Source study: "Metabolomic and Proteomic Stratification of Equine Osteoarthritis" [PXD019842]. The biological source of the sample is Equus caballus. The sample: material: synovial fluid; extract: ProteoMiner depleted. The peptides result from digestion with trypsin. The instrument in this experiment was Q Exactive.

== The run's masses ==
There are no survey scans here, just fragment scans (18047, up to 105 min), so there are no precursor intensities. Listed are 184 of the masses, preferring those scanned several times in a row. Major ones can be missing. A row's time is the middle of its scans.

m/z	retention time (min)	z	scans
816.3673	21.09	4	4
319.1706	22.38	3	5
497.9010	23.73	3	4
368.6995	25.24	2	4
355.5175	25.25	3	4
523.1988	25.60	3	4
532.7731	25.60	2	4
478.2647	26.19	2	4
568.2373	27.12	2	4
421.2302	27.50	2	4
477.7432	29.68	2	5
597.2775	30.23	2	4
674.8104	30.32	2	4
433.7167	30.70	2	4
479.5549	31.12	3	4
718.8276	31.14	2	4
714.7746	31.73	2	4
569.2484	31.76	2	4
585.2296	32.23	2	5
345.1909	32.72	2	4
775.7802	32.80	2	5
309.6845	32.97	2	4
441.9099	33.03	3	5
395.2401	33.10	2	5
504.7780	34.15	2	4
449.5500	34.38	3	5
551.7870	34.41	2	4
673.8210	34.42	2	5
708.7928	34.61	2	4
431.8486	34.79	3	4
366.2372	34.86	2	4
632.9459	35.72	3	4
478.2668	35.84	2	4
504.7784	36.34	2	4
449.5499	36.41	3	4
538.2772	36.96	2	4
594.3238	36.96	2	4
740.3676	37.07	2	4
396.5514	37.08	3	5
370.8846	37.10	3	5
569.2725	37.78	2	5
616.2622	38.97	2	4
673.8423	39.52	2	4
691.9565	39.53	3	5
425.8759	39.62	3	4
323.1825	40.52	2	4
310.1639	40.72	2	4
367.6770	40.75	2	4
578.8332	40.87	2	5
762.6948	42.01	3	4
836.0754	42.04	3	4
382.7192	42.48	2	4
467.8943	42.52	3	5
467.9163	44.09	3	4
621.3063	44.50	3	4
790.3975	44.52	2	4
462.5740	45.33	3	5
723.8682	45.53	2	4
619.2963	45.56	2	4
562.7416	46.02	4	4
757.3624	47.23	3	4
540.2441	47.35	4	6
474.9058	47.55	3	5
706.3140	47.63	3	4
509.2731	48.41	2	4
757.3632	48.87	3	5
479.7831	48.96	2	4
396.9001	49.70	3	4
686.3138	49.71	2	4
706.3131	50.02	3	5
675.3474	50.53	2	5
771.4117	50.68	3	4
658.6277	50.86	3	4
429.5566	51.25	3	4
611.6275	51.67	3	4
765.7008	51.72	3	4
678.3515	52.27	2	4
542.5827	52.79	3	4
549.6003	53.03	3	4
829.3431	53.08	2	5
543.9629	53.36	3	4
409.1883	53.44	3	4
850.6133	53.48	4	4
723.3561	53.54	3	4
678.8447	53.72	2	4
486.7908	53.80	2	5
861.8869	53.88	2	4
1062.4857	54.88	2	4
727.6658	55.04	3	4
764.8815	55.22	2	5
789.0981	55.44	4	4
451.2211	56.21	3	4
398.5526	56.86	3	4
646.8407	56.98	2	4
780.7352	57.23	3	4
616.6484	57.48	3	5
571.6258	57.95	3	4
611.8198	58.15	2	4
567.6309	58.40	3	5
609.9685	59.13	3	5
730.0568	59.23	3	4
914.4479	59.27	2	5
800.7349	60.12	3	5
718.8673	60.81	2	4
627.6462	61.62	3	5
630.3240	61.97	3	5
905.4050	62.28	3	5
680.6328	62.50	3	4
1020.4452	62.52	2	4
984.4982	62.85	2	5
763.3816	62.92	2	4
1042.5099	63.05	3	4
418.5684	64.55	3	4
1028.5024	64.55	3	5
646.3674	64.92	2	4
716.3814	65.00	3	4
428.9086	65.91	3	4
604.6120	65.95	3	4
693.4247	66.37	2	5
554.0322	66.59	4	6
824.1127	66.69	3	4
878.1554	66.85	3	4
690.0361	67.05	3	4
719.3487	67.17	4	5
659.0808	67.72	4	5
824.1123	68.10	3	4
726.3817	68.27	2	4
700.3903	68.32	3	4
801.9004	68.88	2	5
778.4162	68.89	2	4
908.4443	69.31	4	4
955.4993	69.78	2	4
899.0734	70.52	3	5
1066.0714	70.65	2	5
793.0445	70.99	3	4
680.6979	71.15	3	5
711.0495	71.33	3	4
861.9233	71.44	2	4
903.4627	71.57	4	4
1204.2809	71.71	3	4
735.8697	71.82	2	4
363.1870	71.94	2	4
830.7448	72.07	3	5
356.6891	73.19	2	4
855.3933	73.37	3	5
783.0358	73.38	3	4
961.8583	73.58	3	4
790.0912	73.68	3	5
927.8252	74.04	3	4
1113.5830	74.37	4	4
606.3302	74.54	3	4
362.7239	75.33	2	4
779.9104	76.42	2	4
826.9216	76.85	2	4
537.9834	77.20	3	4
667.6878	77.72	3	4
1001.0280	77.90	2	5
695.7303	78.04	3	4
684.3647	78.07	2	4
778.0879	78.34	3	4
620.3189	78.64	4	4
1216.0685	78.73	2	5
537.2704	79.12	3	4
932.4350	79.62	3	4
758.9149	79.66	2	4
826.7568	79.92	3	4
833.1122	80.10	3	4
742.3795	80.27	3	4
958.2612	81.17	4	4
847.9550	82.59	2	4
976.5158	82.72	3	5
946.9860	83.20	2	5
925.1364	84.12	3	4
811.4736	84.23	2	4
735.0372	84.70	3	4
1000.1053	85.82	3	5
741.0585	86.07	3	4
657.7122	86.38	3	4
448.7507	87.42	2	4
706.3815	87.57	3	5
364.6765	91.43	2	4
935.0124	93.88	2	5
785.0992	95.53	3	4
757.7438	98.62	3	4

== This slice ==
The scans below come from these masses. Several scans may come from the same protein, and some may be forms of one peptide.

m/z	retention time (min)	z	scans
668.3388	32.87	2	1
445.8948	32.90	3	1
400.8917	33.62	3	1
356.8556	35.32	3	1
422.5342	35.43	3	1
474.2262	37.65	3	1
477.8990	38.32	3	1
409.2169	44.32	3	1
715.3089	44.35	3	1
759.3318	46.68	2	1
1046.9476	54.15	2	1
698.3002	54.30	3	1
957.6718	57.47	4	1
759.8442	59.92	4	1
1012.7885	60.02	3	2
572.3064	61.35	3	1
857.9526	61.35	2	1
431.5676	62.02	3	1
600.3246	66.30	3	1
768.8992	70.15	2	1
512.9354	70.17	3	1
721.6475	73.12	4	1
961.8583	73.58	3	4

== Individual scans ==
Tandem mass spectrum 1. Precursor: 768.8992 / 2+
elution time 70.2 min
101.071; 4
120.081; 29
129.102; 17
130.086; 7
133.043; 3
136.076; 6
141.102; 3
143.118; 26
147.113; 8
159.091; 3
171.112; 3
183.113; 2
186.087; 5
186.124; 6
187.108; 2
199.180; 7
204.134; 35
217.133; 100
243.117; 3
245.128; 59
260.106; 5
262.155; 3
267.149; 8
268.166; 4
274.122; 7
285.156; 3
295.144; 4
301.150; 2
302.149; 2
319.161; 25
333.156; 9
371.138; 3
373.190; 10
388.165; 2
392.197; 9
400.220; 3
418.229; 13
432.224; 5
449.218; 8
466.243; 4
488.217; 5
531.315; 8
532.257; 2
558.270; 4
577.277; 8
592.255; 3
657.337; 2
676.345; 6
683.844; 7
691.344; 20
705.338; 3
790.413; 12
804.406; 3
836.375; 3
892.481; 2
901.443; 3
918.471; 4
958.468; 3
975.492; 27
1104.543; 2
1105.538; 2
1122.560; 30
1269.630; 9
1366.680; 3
Possible identities:
  GIPFFGQVC(cam)LVDGK - firm, 99%
From: Alpha-2-macroglobulin (A2M, F6QAD8)
Fragment matches:
y(1)	147.113
y(2)	204.134
y(3)	319.161
y(4)	418.229
y(5)	531.315
y(6)	691.344
y(7)	790.413
y(8)	918.471
y(9)	975.492
y(10)	1122.560
y(11)	1269.630
y(12)	1366.680
y(12)^2	683.844
b(2)	171.112
b(3)	268.166
y(1)-H2O	129.102
y(1)-NH3	130.086
y(2)-H2O	186.124
y(2)-NH3	187.108
y(3)-H2O	301.150
y(4)-H2O	400.220
y(8)-NH3	901.443
y(9)-NH3	958.468
y(10)-H2O	1104.543
y(10)-NH3	1105.538
a(2)	143.118
int(GQ)	186.087
int(PF-CO)	217.133
int(PF)	245.128
int(VC(cam))	260.106
int(FF-CO)	267.149
int(C(cam)L)	274.122
int(GQV)	285.156
int(FF)	295.144
int(FGQ)	333.156
int(VC(cam)L)	373.190
int(QVC(cam))	388.165
int(PFF)	392.197
int(FGQV)	432.224
int(PFFG)	449.218
int(C(cam)LVD)	488.217
int(PFFGQ)	577.277
int(PFFGQV)	676.345
immonium Q	101.071
immonium F	120.081
immonium C(cam)	133.043

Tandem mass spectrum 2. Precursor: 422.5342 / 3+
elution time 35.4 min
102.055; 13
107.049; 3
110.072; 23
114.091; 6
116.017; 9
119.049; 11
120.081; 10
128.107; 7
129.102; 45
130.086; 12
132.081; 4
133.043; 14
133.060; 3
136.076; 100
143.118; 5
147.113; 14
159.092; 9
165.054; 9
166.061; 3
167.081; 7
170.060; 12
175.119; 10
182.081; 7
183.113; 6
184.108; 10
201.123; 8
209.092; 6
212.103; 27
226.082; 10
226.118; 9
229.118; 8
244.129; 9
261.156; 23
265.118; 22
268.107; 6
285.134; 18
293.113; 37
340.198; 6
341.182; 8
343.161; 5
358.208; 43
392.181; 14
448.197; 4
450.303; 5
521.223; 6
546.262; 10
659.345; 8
Possible identities:
  YEVENC(cam)LPNK - firm, 99%
From: Alpha-2-macroglobulin (A2M, F6QAD8)
Fragment matches:
y(1)	147.113
y(2)	261.156
y(3)	358.208
b(2)	293.113
b(3)	392.181
b(4)	521.223
y(1)-H2O	129.102
y(1)-NH3	130.086
y(2)-NH3	244.129
y(3)-H2O	340.198
y(3)-NH3	341.182
a(2)	265.118
int(PN-CO)	184.108
int(EV-CO)	201.123
int(PN)	212.103
int(EV)	229.118
int(VEN)	343.161
immonium E	102.055
immonium C(cam)	133.043
immonium Y	136.076

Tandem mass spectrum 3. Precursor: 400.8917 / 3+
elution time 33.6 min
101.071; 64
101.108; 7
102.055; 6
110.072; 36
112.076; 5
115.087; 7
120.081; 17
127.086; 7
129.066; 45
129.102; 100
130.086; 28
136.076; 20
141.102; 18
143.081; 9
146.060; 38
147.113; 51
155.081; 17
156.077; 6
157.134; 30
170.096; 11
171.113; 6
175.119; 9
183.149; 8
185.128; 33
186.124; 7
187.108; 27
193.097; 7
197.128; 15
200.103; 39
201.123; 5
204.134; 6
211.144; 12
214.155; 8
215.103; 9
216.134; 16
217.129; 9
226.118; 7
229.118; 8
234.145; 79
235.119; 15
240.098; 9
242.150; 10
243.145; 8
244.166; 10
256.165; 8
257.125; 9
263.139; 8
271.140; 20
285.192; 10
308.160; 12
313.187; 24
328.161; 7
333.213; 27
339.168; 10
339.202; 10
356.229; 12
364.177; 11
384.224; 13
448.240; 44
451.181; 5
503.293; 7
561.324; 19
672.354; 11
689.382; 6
Possible identities:
  LAAGAQQIDVSK - firm, 99%
From: Plasminogen (PLG, A0A9L0SQ87)
Fragment matches:
y(1)	147.113
y(2)	234.145
y(3)	333.213
y(4)	448.240
y(5)	561.324
y(6)	689.382
b(2)	185.128
b(3)	256.165
b(4)	313.187
b(5)	384.224
y(1)-H2O	129.102
y(1)-NH3	130.086
y(2)-H2O	216.134
y(6)-NH3	672.354
a(2)	157.134
a(4)	285.192
a(5)	356.229
int(AAG)	200.103
int(GAQ)	257.125
int(AAGA)	271.140
int(AQQ)	328.161
immonium Q	101.071
immonium K	101.108

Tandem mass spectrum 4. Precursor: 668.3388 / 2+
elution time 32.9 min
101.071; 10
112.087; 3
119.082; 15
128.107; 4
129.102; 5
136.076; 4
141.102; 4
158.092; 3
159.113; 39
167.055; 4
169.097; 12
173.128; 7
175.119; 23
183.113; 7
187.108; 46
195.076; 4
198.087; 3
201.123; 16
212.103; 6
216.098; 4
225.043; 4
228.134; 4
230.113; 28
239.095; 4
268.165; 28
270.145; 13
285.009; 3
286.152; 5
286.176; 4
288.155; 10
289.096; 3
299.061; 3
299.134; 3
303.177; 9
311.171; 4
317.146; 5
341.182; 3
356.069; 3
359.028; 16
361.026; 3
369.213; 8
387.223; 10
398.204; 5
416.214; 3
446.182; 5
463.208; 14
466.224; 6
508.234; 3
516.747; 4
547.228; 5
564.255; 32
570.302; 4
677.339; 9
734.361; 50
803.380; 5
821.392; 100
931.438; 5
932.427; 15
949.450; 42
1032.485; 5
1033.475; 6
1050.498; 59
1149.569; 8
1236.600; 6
Possible identities:
  VSVTQSGLTC(cam)QR - firm, 99%
From: Plasminogen (PLG, A0A9L0SQ87)
Fragment matches:
y(1)	175.119
y(2)	303.177
y(3)	463.208
y(4)	564.255
y(5)	677.339
y(6)	734.361
y(7)	821.392
y(8)	949.450
y(9)	1050.498
y(10)	1149.569
y(11)	1236.600
b(2)	187.108
b(3)	286.176
b(4)	387.223
y(1)-NH3	158.092
y(2)-NH3	286.152
y(3)-NH3	446.182
y(4)-NH3	547.228
y(7)-H2O	803.380
y(8)-H2O	931.438
y(8)-NH3	932.427
y(8)-H2O^2	466.224
y(9)-H2O	1032.485
y(9)-NH3	1033.475
y(9)-H2O^2	516.747
b(2)-H2O	169.097
b(3)-H2O	268.165
b(4)-H2O	369.213
a(2)	159.113
int(VT-CO)	173.128
int(VT-H2O)	183.113
int(QS-H2O)	198.087
int(VT)	201.123
int(TQ-H2O)	212.103
int(QS)	216.098
int(TQ)	230.113
int(SVT-H2O)	270.145
int(SVT)	288.155
int(C(cam)Q)	289.096
int(TQS-H2O)	299.134
int(TQS)	317.146
int(SVTQ)	416.214
immonium Q	101.071
immonium R-NH3	112.087

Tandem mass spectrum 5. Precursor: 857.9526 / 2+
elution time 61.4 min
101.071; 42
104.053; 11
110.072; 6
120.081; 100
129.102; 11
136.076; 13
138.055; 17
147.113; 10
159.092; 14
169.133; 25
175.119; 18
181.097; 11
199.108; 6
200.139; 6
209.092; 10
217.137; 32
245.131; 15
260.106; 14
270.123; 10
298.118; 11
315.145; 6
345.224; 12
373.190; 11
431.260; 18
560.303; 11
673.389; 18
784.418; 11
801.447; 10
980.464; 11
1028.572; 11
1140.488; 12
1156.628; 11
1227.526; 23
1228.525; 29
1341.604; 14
Possible identities:
  IMQWQNIQLENGLK - firm, 99%
From: Alpha-2-macroglobulin (A2M, F6QAD8)
Fragment matches:
y(1)	147.113
y(4)	431.260
y(5)	560.303
y(6)	673.389
y(7)	801.447
y(9)	1028.572
y(10)	1156.628
b(2)	245.131
b(3)	373.190
y(1)-H2O	129.102
y(7)-NH3	784.418
a(2)	217.137
immonium Q	101.071
immonium M	104.053
immonium W	159.092

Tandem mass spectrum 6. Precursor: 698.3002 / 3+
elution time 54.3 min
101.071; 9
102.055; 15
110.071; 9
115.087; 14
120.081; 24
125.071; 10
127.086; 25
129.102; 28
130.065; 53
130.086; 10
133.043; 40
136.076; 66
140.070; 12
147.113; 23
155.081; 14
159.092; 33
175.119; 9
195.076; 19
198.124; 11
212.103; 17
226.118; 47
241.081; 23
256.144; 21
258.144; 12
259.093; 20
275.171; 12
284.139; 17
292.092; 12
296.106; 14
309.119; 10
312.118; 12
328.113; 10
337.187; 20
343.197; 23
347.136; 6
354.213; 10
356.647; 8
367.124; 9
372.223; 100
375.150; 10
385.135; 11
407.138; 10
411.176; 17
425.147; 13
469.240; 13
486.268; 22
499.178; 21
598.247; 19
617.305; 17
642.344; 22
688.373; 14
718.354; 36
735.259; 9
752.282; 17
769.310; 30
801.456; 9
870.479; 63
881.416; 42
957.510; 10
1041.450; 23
Possible identities:
  NPDGDVNGPWC(cam)YTMNPQK - firm, 99%
From: Plasminogen (PLG, A0A9L0SQ87)
Fragment matches:
y(1)	147.113
y(2)	275.171
y(3)	372.223
y(4)	486.268
y(5)	617.305
y(6)	718.354
y(7)	881.416
y(8)	1041.450
b(2)	212.103
b(5)	499.178
b(6)	598.247
b(8)	769.310
y(1)-H2O	129.102
y(1)-NH3	130.086
y(2)-NH3	258.144
y(3)-H2O	354.213
y(4)-NH3	469.240
b(2)-NH3	195.076
b(3)-H2O	309.119
b(4)-NH3	367.124
b(8)-NH3	752.282
int(GP-CO)	127.086
int(GP)	155.081
int(PQ-CO)	198.124
int(PQ)	226.118
int(PW-CO)	256.144
int(PW)	284.139
int(TMN)	347.136
int(PDGD)	385.135
int(C(cam)YT-H2O)	407.138
int(C(cam)YT)	425.147
immonium Q	101.071
immonium C(cam)	133.043
immonium Y	136.076
immonium W	159.092

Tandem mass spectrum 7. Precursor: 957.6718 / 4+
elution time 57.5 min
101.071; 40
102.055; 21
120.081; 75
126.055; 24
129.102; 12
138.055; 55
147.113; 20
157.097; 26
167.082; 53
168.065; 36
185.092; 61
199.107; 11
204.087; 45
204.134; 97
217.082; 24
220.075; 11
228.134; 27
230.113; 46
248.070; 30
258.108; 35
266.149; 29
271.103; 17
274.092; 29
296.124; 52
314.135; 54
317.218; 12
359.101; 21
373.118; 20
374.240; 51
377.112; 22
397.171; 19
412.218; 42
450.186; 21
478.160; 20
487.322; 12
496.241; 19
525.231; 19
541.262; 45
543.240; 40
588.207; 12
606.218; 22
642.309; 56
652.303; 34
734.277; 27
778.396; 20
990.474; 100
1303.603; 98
Possible identities:
  C(cam)SETQQSFSNSSPTDTQVPSVQEPSEPDC(cam)MLGIGK - good, 90%
From: Plasminogen (PLG, A0A9L0SQ87)
Fragment matches:
y(1)	147.113
y(2)	204.134
y(3)	317.218
y(4)	374.240
y(5)	487.322
y(7)	778.396
y(9)	990.474
y(12)	1303.603
y(12)^2	652.303
b(2)	248.070
b(3)	377.112
b(4)	478.160
b(5)	606.218
b(6)	734.277
y(1)-H2O	129.102
b(3)-H2O	359.101
b(5)-H2O	588.207
a(2)	220.075
int(SP-CO)	157.097
int(SP-H2O)	167.082
int(SP)	185.092
int(PT)	199.107
int(SE)	217.082
int(QV)	228.134
int(TQ)	230.113
int(QE)	258.108
int(PTD-H2O)	296.124
int(PTD)	314.135
int(PDC(cam))	373.118
int(QVPS)	412.218
int(PSVQE)	541.262
int(PTDTQ)	543.240
int(PTDTQV)	642.309
immonium Q	101.071
immonium E	102.055
immonium F	120.081

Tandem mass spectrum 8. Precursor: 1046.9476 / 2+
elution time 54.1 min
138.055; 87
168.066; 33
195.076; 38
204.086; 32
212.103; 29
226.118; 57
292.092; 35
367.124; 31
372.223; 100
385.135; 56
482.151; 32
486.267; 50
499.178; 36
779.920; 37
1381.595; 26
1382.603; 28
The same neutral mass as scan 6, in a different charge state and at about the same time. Recurring here: scan 6's b(2), b(5), y(3) and y(4).
Possible identities:
  NPDGDVNGPWC(cam)YTMNPQK - good, 90%
From: Plasminogen (PLG, A0A9L0SQ87)
Fragment matches:
y(3)	372.223
y(4)	486.267
y(11)	1381.595
b(2)	212.103
b(5)	499.178
b(2)-NH3	195.076
b(4)-NH3	367.124
b(5)-NH3	482.151
int(PQ)	226.118
int(PDGD)	385.135
y(11) iso1	1382.603

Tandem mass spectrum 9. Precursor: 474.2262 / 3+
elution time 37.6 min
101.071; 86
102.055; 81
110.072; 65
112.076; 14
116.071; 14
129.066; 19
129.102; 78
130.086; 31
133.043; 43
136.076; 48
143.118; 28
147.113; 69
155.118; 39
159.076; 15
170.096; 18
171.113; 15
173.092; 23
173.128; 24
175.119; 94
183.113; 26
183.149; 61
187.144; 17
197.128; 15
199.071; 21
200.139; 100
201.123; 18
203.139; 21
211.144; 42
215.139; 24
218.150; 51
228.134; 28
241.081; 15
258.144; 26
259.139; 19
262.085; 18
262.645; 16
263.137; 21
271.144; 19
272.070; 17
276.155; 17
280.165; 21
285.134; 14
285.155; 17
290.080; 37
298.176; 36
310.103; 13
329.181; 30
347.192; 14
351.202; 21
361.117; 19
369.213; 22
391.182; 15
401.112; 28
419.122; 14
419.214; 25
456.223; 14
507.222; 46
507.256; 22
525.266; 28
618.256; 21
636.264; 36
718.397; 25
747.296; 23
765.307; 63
Possible identities:
  PLSASSIEEC(cam)EAK - firm, 99%
From: Plasminogen (PLG, A0A9L0SQ87)
Fragment matches:
y(1)	147.113
y(2)	218.150
y(3)	347.192
y(4)	507.222
y(5)	636.264
y(6)	765.307
b(2)	211.144
b(3)	298.176
b(4)	369.213
y(1)-H2O	129.102
y(1)-NH3	130.086
y(2)-H2O	200.139
y(2)-NH3	201.123
y(3)-H2O	329.181
y(5)-H2O	618.256
y(6)-H2O	747.296
b(3)-H2O	280.165
b(4)-H2O	351.202
b(6)-H2O	525.266
a(2)	183.149
int(C(cam)EA)	361.117
int(EEC(cam)-H2O)	401.112
int(EEC(cam))	419.122
immonium E	102.055
immonium C(cam)	133.043

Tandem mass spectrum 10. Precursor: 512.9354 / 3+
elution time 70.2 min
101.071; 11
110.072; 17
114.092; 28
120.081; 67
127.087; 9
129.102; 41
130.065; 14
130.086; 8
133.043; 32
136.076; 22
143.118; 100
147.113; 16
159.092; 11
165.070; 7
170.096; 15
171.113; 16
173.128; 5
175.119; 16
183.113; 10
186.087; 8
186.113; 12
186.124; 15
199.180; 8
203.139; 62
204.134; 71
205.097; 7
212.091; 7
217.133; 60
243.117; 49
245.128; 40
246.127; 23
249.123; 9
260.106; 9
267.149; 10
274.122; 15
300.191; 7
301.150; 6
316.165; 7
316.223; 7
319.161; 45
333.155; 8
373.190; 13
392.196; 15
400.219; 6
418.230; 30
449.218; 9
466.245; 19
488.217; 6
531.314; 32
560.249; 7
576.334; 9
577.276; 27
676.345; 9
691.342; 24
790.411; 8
Same neutral mass as scan 1, in a different charge state and at about the same time. Recurring here: that scan's b(2), y(1), y(2), y(3), y(4), y(5), y(6) and y(7).
Possible identities:
  GIPFFGQVC(cam)LVDGK - firm, 99%
From: Alpha-2-macroglobulin (A2M, F6QAD8)
Fragment matches:
y(1)	147.113
y(2)	204.134
y(3)	319.161
y(4)	418.230
y(5)	531.314
y(6)	691.342
y(7)	790.411
b(2)	171.113
y(1)-H2O	129.102
y(1)-NH3	130.086
y(2)-H2O	186.124
y(3)-H2O	301.150
y(4)-H2O	400.219
a(2)	143.118
int(FGQ)	333.155
int(VC(cam)L)	373.190
int(PFF)	392.196
int(PFFG)	449.218
int(C(cam)LVD)	488.217
int(PFFGQ)	577.276
int(PFFGQV)	676.345
immonium Q	101.071
immonium F	120.081
immonium C(cam)	133.043

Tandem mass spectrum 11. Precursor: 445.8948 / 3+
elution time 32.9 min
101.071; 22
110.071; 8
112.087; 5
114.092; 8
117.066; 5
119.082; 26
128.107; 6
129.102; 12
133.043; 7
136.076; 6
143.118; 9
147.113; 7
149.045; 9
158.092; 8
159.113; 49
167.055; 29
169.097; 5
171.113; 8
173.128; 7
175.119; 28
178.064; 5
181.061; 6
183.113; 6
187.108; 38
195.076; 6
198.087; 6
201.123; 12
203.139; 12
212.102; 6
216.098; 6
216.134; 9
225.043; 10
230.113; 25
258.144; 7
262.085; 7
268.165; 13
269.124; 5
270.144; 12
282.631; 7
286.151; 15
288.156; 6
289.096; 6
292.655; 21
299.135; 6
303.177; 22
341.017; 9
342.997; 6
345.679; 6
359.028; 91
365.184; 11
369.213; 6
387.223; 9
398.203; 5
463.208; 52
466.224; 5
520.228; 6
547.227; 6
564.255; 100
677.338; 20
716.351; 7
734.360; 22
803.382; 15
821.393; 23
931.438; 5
Same neutral mass as scan 4, at another charge and at about the same time. Recurring here: scan 4's b(4), y(1), y(2), y(3), y(4), y(5), y(6) and y(7).
Possible identities:
  VSVTQSGLTC(cam)QR - firm, 99%
From: Plasminogen (PLG, A0A9L0SQ87)
Fragment matches:
y(1)	175.119
y(2)	303.177
y(3)	463.208
y(4)	564.255
y(4)^2	282.631
y(5)	677.338
y(6)	734.360
y(7)	821.393
b(2)	187.108
b(4)	387.223
y(1)-NH3	158.092
y(2)-NH3	286.151
y(4)-NH3	547.227
y(6)-H2O	716.351
y(7)-H2O	803.382
y(8)-H2O	931.438
y(8)-H2O^2	466.224
b(2)-H2O	169.097
b(3)-H2O	268.165
b(4)-H2O	369.213
a(2)	159.113
int(GL-CO)	143.118
int(GL)	171.113
int(VT-CO)	173.128
int(VT-H2O)	183.113
int(QS-H2O)	198.087
int(VT)	201.123
int(TQ-H2O)	212.102
int(QS)	216.098
int(TQ)	230.113
int(SGL)	258.144
int(TC(cam))	262.085
int(SVT-H2O)	270.144
int(SVT)	288.156
int(C(cam)Q)	289.096
immonium Q	101.071
immonium R-NH3	112.087
immonium C(cam)	133.043

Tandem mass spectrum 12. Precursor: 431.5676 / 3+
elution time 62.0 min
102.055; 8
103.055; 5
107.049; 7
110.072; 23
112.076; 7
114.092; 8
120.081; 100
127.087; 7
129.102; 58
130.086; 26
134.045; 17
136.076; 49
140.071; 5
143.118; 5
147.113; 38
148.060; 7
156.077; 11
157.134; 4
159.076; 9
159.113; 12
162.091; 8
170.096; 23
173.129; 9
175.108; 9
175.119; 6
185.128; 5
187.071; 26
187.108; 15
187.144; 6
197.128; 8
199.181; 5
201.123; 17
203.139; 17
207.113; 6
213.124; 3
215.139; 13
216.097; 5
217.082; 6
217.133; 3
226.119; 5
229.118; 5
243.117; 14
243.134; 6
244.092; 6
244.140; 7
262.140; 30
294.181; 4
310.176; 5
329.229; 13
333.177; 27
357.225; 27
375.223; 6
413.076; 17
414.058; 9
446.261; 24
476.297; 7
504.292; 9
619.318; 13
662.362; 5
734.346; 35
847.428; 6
Possible identities:
  RSLFN(deam)DLIADK - firm, 99%
From: Alpha-2-macroglobulin (A2M, F6QAD8)
Fragment matches:
y(1)	147.113
y(2)	262.140
y(3)	333.177
y(4)	446.261
b(2)	244.140
b(3)	357.225
b(4)	504.292
b(5)	619.318
b(6)	734.346
b(7)	847.428
y(1)-H2O	129.102
y(1)-NH3	130.086
a(3)	329.229
a(4)	476.297
int(IA-CO)	157.134
int(AD-CO)	159.076
int(SL-CO)	173.129
int(IA)	185.128
int(AD)	187.071
int(SL)	201.123
int(DL)	229.118
immonium F	120.081

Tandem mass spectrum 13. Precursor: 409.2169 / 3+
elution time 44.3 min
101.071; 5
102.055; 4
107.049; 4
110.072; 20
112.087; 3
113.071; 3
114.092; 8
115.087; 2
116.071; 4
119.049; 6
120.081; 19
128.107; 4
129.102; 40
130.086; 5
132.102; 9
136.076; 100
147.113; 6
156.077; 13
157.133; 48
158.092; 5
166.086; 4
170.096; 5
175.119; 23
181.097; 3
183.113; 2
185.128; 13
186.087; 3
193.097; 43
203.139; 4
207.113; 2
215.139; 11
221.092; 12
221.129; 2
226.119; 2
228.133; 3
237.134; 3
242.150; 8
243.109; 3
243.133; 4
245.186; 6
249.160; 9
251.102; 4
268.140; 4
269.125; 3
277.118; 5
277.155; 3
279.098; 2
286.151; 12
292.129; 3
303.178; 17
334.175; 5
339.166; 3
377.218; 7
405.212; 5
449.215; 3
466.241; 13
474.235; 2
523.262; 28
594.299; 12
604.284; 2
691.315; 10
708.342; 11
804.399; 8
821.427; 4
Possible identities:
  AIGYLNAGYQR - firm, 99%
From: Alpha-2-macroglobulin (A2M, F6QAD8)
Fragment matches:
y(1)	175.119
y(2)	303.178
y(3)	466.241
y(4)	523.262
y(5)	594.299
y(6)	708.342
y(7)	821.427
b(2)	185.128
b(3)	242.150
b(4)	405.212
y(1)-NH3	158.092
y(2)-NH3	286.151
y(3)-NH3	449.215
y(6)-NH3	691.315
y(7)-NH3	804.399
a(2)	157.133
a(4)	377.218
int(NA)	186.087
int(GY-CO)	193.097
int(GY)	221.092
int(LN)	228.133
int(NAG)	243.109
int(YL-CO)	249.160
int(YL)	277.155
int(YQ)	292.129
int(IGY)	334.175
immonium Q	101.071
immonium R-NH3	112.087
immonium Y	136.076

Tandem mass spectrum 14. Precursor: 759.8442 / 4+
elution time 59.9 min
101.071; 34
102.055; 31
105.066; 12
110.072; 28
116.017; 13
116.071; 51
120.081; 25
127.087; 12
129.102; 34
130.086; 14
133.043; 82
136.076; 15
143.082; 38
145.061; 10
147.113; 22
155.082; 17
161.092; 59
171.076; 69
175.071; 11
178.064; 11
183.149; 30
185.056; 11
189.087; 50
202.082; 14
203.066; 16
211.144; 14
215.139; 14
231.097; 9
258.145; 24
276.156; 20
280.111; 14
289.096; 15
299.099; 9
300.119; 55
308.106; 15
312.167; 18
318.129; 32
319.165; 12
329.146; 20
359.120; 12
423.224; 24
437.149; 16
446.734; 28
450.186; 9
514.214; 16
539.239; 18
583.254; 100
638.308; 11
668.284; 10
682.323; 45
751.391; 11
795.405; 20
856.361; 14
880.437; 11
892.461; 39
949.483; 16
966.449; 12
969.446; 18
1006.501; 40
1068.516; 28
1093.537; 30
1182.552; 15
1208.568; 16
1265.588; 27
Possible identities:
  STELC(cam)AGHLVGGVDSC(cam)QGDSGGPLVC(cam)FEK - firm, 99%
From: Plasminogen (PLG, A0A9L0SQ87)
Fragment matches:
y(1)	147.113
y(2)	276.156
y(3)	423.224
y(4)	583.254
y(5)	682.323
y(6)	795.405
y(7)	892.461
y(7)^2	446.734
y(8)	949.483
y(9)	1006.501
y(10)	1093.537
y(11)	1208.568
y(12)	1265.588
b(2)	189.087
b(3)	318.129
b(8)	856.361
b(9)	969.446
b(10)	1068.516
b(12)	1182.552
y(1)-H2O	129.102
y(1)-NH3	130.086
y(2)-H2O	258.145
b(2)-H2O	171.076
b(3)-H2O	300.119
a(2)	161.092
int(GP-CO)	127.087
int(SG)	145.061
int(GP)	155.082
int(DS-CO)	175.071
int(PL-CO)	183.149
int(DS-H2O)	185.056
int(SGG)	202.082
int(DS)	203.066
int(PL)	211.144
int(TE)	231.097
int(C(cam)F-CO)	280.111
int(C(cam)Q)	289.096
int(C(cam)F)	308.106
int(GGVD)	329.146
int(C(cam)FE)	437.149
immonium Q	101.071
immonium E	102.055
immonium H	110.072
immonium F	120.081
immonium C(cam)	133.043

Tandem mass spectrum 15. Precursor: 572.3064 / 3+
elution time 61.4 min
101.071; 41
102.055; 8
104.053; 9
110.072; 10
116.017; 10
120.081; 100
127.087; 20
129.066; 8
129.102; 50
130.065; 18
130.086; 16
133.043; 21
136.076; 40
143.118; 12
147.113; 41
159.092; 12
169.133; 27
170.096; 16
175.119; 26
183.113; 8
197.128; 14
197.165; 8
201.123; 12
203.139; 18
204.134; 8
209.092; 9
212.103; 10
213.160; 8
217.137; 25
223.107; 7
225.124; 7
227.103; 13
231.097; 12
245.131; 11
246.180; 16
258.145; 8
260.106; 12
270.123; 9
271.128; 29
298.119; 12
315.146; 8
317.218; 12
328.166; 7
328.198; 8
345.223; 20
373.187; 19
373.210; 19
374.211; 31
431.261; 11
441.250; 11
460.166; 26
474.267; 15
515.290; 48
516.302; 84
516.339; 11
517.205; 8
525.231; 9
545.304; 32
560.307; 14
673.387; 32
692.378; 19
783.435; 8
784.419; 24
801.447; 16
Same neutral mass as scan 5, in a different charge state and at about the same time. Recurring here: that scan's b(2), b(3), y(1), y(4), y(5), y(6) and y(7).
Possible identities:
  IMQWQNIQLENGLK - firm, 99%
From: Alpha-2-macroglobulin (A2M, F6QAD8)
Fragment matches:
y(1)	147.113
y(3)	317.218
y(4)	431.261
y(5)	560.307
y(6)	673.387
y(7)	801.447
b(2)	245.131
b(3)	373.187
y(1)-H2O	129.102
y(1)-NH3	130.086
y(7)-H2O	783.435
y(7)-NH3	784.419
a(2)	217.137
immonium Q	101.071
immonium E	102.055
immonium M	104.053
immonium W	159.092

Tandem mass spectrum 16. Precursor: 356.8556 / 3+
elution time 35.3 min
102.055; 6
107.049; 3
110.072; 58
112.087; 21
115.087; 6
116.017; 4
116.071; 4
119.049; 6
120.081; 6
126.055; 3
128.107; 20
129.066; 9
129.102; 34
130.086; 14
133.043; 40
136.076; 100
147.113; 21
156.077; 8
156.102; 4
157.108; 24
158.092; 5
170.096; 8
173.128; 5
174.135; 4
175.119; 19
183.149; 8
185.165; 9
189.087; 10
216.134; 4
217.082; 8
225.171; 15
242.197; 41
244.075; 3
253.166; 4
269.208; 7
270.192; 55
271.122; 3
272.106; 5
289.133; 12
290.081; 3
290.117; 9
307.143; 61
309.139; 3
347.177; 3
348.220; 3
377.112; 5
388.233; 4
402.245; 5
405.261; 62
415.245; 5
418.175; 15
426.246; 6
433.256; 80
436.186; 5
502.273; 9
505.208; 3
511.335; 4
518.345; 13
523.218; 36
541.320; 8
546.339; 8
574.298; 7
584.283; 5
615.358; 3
Possible identities:
  RIYLSEC(cam)K - firm, 99%
From: Plasminogen (PLG, A0A9L0SQ87)
Fragment matches:
y(1)	147.113
y(2)	307.143
y(3)	436.186
y(4)	523.218
b(2)	270.192
b(3)	433.256
b(4)	546.339
y(1)-H2O	129.102
y(1)-NH3	130.086
y(2)-H2O	289.133
y(2)-NH3	290.117
y(3)-H2O	418.175
y(4)-H2O	505.208
b(2)-NH3	253.166
b(3)-H2O	415.245
b(5)-H2O	615.358
a(2)	242.197
a(3)	405.261
a(4)	518.345
int(SE-CO)	189.087
int(SE)	217.082
int(EC(cam))	290.081
int(SEC(cam))	377.112
immonium E	102.055
immonium R-NH3	112.087
immonium C(cam)	133.043
immonium Y	136.076

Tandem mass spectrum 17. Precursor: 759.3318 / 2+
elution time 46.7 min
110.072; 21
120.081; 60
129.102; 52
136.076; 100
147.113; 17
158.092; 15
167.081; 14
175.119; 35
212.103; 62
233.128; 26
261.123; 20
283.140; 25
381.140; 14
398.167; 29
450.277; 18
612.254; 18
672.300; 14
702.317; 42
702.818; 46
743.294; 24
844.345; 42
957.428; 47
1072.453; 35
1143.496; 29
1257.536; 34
Possible identities:
  YPNADLTMNYC(cam)R - firm, 99%
From: Plasminogen (PLG, A0A9L0SQ87)
Fragment matches:
y(1)	175.119
y(4)	612.254
y(5)	743.294
y(6)	844.345
y(7)	957.428
y(8)	1072.453
y(9)	1143.496
y(10)	1257.536
b(2)	261.123
y(1)-NH3	158.092
a(2)	233.128
int(PN)	212.103
int(PNA)	283.140
int(PNAD)	398.167
immonium Y	136.076

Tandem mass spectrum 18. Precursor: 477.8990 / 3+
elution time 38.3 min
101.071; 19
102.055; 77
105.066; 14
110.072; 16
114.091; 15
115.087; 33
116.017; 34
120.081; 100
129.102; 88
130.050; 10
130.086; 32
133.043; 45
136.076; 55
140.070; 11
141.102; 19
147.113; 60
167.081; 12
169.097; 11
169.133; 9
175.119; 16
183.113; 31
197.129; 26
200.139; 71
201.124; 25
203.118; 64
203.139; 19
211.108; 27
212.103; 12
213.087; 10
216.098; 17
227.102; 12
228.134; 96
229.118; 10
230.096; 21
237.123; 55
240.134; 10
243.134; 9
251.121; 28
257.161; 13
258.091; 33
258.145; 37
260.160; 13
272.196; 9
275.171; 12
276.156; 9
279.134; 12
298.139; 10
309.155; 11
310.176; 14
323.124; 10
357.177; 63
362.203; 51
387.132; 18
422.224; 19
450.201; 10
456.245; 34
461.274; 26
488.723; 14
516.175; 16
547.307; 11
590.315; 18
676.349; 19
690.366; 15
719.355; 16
Possible identities:
  NLEVPC(cam)EEVSQK - firm, 99%
From: Alpha-2-macroglobulin (A2M, F6QAD8)
Fragment matches:
y(1)	147.113
y(2)	275.171
y(3)	362.203
y(4)	461.274
y(5)	590.315
y(6)	719.355
y(8)^2	488.723
b(2)	228.134
b(3)	357.177
b(4)	456.245
y(1)-H2O	129.102
y(1)-NH3	130.086
y(2)-H2O	257.161
y(2)-NH3	258.145
b(2)-NH3	211.108
a(2)	200.139
int(PC(cam)E)	387.132
int(PC(cam)EE)	516.175
immonium Q	101.071
immonium E	102.055
immonium C(cam)	133.043

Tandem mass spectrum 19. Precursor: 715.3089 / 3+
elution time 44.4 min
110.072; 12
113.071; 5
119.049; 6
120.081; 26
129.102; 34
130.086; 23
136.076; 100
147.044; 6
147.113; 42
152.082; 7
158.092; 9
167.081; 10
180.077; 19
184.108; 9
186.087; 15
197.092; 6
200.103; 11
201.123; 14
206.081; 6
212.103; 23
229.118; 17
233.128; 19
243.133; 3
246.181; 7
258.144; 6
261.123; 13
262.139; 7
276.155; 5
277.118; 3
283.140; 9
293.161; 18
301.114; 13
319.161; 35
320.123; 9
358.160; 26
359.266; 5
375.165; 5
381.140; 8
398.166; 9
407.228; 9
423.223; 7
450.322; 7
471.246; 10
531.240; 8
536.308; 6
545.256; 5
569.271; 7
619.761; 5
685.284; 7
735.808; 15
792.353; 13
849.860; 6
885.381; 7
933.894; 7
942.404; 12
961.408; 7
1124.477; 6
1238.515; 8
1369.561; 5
Against scan 17, the neutral mass is about 626.26 Da heavier. The peaks in common include that scan's b(2). Shifted by that mass: scan 17's y(4) to 1238.515 (y(10) here), y(5) to 1369.561 (y(11) here).
Possible identities:
  YPNADLTMNYC(cam)RNPDGDK - firm, 99%
From: Plasminogen (PLG, A0A9L0SQ87)
Fragment matches:
y(1)	147.113
y(2)	262.139
y(3)	319.161
y(5)	531.240
y(8)	961.408
y(9)	1124.477
y(10)	1238.515
y(10)^2	619.761
y(11)	1369.561
y(11)^2	685.284
y(12)^2	735.808
y(13)^2	792.353
y(14)^2	849.860
y(15)^2	885.381
y(16)^2	942.404
b(2)	261.123
b(3)	375.165
y(1)-H2O	129.102
y(1)-NH3	130.086
y(16)-NH3^2	933.894
a(2)	233.128
int(NA-CO)	158.092
int(PN-CO)	184.108
int(NA)	186.087
int(DL-CO)	201.123
int(PN)	212.103
int(DL)	229.118
int(PNA)	283.140
int(NAD)	301.114
int(PNAD)	398.166
immonium Y	136.076

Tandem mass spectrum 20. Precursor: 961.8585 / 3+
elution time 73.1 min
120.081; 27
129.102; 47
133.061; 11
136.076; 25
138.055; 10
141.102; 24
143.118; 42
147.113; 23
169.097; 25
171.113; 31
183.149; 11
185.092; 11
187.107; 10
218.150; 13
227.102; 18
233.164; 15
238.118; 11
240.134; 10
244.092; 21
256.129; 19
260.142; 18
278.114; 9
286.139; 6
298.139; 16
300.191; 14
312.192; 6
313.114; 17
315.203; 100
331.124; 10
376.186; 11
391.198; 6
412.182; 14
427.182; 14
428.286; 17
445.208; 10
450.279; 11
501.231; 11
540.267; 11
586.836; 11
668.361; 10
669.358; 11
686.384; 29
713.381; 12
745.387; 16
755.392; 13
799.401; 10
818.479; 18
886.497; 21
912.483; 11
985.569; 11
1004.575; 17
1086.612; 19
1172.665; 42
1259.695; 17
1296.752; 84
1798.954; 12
Possible identities:
  AVDQSVLLMKPEAELSPASVYNLLPAK - firm, 99%
From: Alpha-2-macroglobulin (A2M, F6QAD8)
Fragment matches:
y(1)	147.113
y(2)	218.150
y(3)	315.203
y(4)	428.286
y(7)	818.479
y(9)	1004.575
y(11)	1172.665
y(11)^2	586.836
y(12)	1259.695
y(17)	1798.954
b(2)	171.113
b(3)	286.139
b(5)	501.231
b(7)	713.381
y(1)-H2O	129.102
a(2)	143.118
int(SPA-H2O)	238.118
int(SPA)	256.129
int(PEA)	298.139
int(SVL)	300.191
int(DQS-H2O)	313.114
int(DQS)	331.124
int(YNL)	391.198
int(PEAE)	427.182
int(PEAEL)	540.267
immonium Y	136.076
Probably mixed in: LFDSYPITVTVPEVVSR, 2+, precursor 961.52. Ions: b(3) 376.186, y(6) 686.384, y(8) 886.497, y(9) 985.569, y(10) 1086.612, y(12) 1296.752

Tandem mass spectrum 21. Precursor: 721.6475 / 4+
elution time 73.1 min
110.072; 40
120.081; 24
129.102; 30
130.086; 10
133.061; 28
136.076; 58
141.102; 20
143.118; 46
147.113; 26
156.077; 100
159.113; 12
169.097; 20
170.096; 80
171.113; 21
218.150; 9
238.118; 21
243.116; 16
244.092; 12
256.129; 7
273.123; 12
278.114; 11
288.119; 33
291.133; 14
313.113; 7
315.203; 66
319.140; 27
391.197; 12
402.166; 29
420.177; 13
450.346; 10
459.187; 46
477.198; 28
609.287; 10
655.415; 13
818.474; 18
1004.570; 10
The same neutral mass as scan 20, at another charge and at about the same time. Shared peaks include that scan's b(2), y(1), y(2), y(3), y(7) and y(9).
Possible identities:
  AVDQSVLLMKPEAELSPASVYNLLPAK - good, 90%
From: Alpha-2-macroglobulin (A2M, F6QAD8)
Fragment matches:
y(1)	147.113
y(2)	218.150
y(3)	315.203
y(6)	655.415
y(7)	818.474
y(9)	1004.570
b(2)	171.113
y(1)-H2O	129.102
y(1)-NH3	130.086
a(2)	143.118
int(SPA-H2O)	238.118
int(SPA)	256.129
int(YNL)	391.197
immonium Y	136.076

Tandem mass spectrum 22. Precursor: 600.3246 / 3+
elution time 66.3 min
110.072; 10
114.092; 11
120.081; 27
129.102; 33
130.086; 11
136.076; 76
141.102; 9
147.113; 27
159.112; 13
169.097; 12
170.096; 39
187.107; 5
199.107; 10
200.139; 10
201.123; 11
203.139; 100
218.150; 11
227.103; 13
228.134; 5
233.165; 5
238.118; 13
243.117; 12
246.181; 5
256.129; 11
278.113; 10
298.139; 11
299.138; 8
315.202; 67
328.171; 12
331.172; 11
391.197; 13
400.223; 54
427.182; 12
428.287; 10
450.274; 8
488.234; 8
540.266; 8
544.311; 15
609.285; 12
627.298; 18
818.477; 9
Against scan 20, the neutral mass is about 1084.60 Da lighter. Recurring here: scan 20's y(1), y(2), y(3), y(4) and y(7).
Possible identities:
  PEAELSPASVYNLLPAK - firm, 99%
From: Alpha-2-macroglobulin (A2M, F6QAD8)
Fragment matches:
y(1)	147.113
y(2)	218.150
y(3)	315.202
y(4)	428.287
y(7)	818.477
b(2)	227.103
b(3)	298.139
b(4)	427.182
b(5)	540.266
b(6)	627.298
y(1)-H2O	129.102
y(1)-NH3	130.086
y(2)-H2O	200.139
y(2)-NH3	201.123
b(6)-H2O	609.285
a(2)	199.107
int(SPA-H2O)	238.118
int(SPA)	256.129
int(YNL)	391.197
immonium Y	136.076

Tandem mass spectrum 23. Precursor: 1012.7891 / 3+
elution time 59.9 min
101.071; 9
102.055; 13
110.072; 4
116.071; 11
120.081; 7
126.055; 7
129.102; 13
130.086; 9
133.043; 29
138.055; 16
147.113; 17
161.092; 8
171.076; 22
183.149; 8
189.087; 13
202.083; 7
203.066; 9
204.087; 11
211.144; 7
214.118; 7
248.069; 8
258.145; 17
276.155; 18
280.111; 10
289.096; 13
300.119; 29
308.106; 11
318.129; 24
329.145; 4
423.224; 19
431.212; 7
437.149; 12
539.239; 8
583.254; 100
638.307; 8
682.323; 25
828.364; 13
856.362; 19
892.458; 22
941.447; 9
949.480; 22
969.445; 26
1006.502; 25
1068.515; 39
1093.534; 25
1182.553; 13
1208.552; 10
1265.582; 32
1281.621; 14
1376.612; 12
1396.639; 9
Same neutral mass as scan 14, at another charge and at about the same time. Shared peaks include that scan's y(4), y(5), y(7), y(8), y(9), y(10), y(11) and y(12).
Possible identities:
  STELC(cam)AGHLVGGVDSC(cam)QGDSGGPLVC(cam)FEK - firm, 99%
From: Plasminogen (PLG, A0A9L0SQ87)
Fragment matches:
y(1)	147.113
y(2)	276.155
y(3)	423.224
y(4)	583.254
y(5)	682.323
y(7)	892.458
y(8)	949.480
y(9)	1006.502
y(10)	1093.534
y(11)	1208.552
y(12)	1265.582
b(2)	189.087
b(3)	318.129
b(4)	431.212
b(8)	856.362
b(9)	969.445
b(10)	1068.515
b(12)	1182.553
b(13)	1281.621
b(14)	1396.639
y(1)-H2O	129.102
y(1)-NH3	130.086
y(2)-H2O	258.145
y(13)-NH3	1376.612
b(2)-H2O	171.076
b(3)-H2O	300.119
a(2)	161.092
a(8)	828.364
a(9)	941.447
int(PL-CO)	183.149
int(SGG)	202.083
int(DS)	203.066
int(PL)	211.144
int(VGG)	214.118
int(SC(cam))	248.069
int(C(cam)F-CO)	280.111
int(C(cam)Q)	289.096
int(C(cam)F)	308.106
int(GGVD)	329.145
int(C(cam)FE)	437.149
immonium Q	101.071
immonium E	102.055
immonium H	110.072
immonium F	120.081
immonium C(cam)	133.043

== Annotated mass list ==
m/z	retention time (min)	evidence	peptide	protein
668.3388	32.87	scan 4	VSVTQSGLTC(cam)QR	PLG
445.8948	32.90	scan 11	VSVTQSGLTC(cam)QR	PLG
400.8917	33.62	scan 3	LAAGAQQIDVSK	PLG
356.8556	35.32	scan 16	RIYLSEC(cam)K	PLG
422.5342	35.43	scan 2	YEVENC(cam)LPNK	A2M
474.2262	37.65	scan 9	PLSASSIEEC(cam)EAK	PLG
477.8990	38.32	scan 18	NLEVPC(cam)EEVSQK	A2M
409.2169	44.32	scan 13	AIGYLNAGYQR	A2M
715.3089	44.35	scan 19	YPNADLTMNYC(cam)RNPDGDK	PLG
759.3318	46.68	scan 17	YPNADLTMNYC(cam)R	PLG
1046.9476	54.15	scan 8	NPDGDVNGPWC(cam)YTMNPQK	PLG
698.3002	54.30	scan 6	NPDGDVNGPWC(cam)YTMNPQK	PLG
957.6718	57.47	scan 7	C(cam)SETQQSFSNSSPTDTQVPSVQEPSEPDC(cam)MLGIGK	PLG
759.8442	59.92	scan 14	STELC(cam)AGHLVGGVDSC(cam)QGDSGGPLVC(cam)FEK	PLG
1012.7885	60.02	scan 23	STELC(cam)AGHLVGGVDSC(cam)QGDSGGPLVC(cam)FEK	PLG
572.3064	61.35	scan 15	IMQWQNIQLENGLK	A2M
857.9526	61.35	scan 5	IMQWQNIQLENGLK	A2M
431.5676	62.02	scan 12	RSLFN(deam)DLIADK	A2M
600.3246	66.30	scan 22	PEAELSPASVYNLLPAK	A2M
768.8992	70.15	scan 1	GIPFFGQVC(cam)LVDGK	A2M
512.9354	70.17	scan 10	GIPFFGQVC(cam)LVDGK	A2M
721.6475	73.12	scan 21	AVDQSVLLMKPEAELSPASVYNLLPAK	A2M
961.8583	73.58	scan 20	AVDQSVLLMKPEAELSPASVYNLLPAK	A2M

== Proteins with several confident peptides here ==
- Scans 1, 2, 5, 10, 12, 13, 15, 18, 20, 21 and 22: 8 peptides of Alpha-2-macroglobulin (A2M, F6QAD8). These scans cover residues 71-81, 175-188, 282-293, 363-376, 560-569, 601-627 and 999-1009 of its 1467 residues.
- Scans 3, 4, 6, 7, 8, 9, 11, 14, 16, 17, 19 and 23: 9 peptides of Plasminogen (PLG, A0A9L0SQ87). These scans cover residues 107-119, 164-171, 354-365, 483-500, 521-555, 601-618, 713-724 and 809-837 of its 878 residues.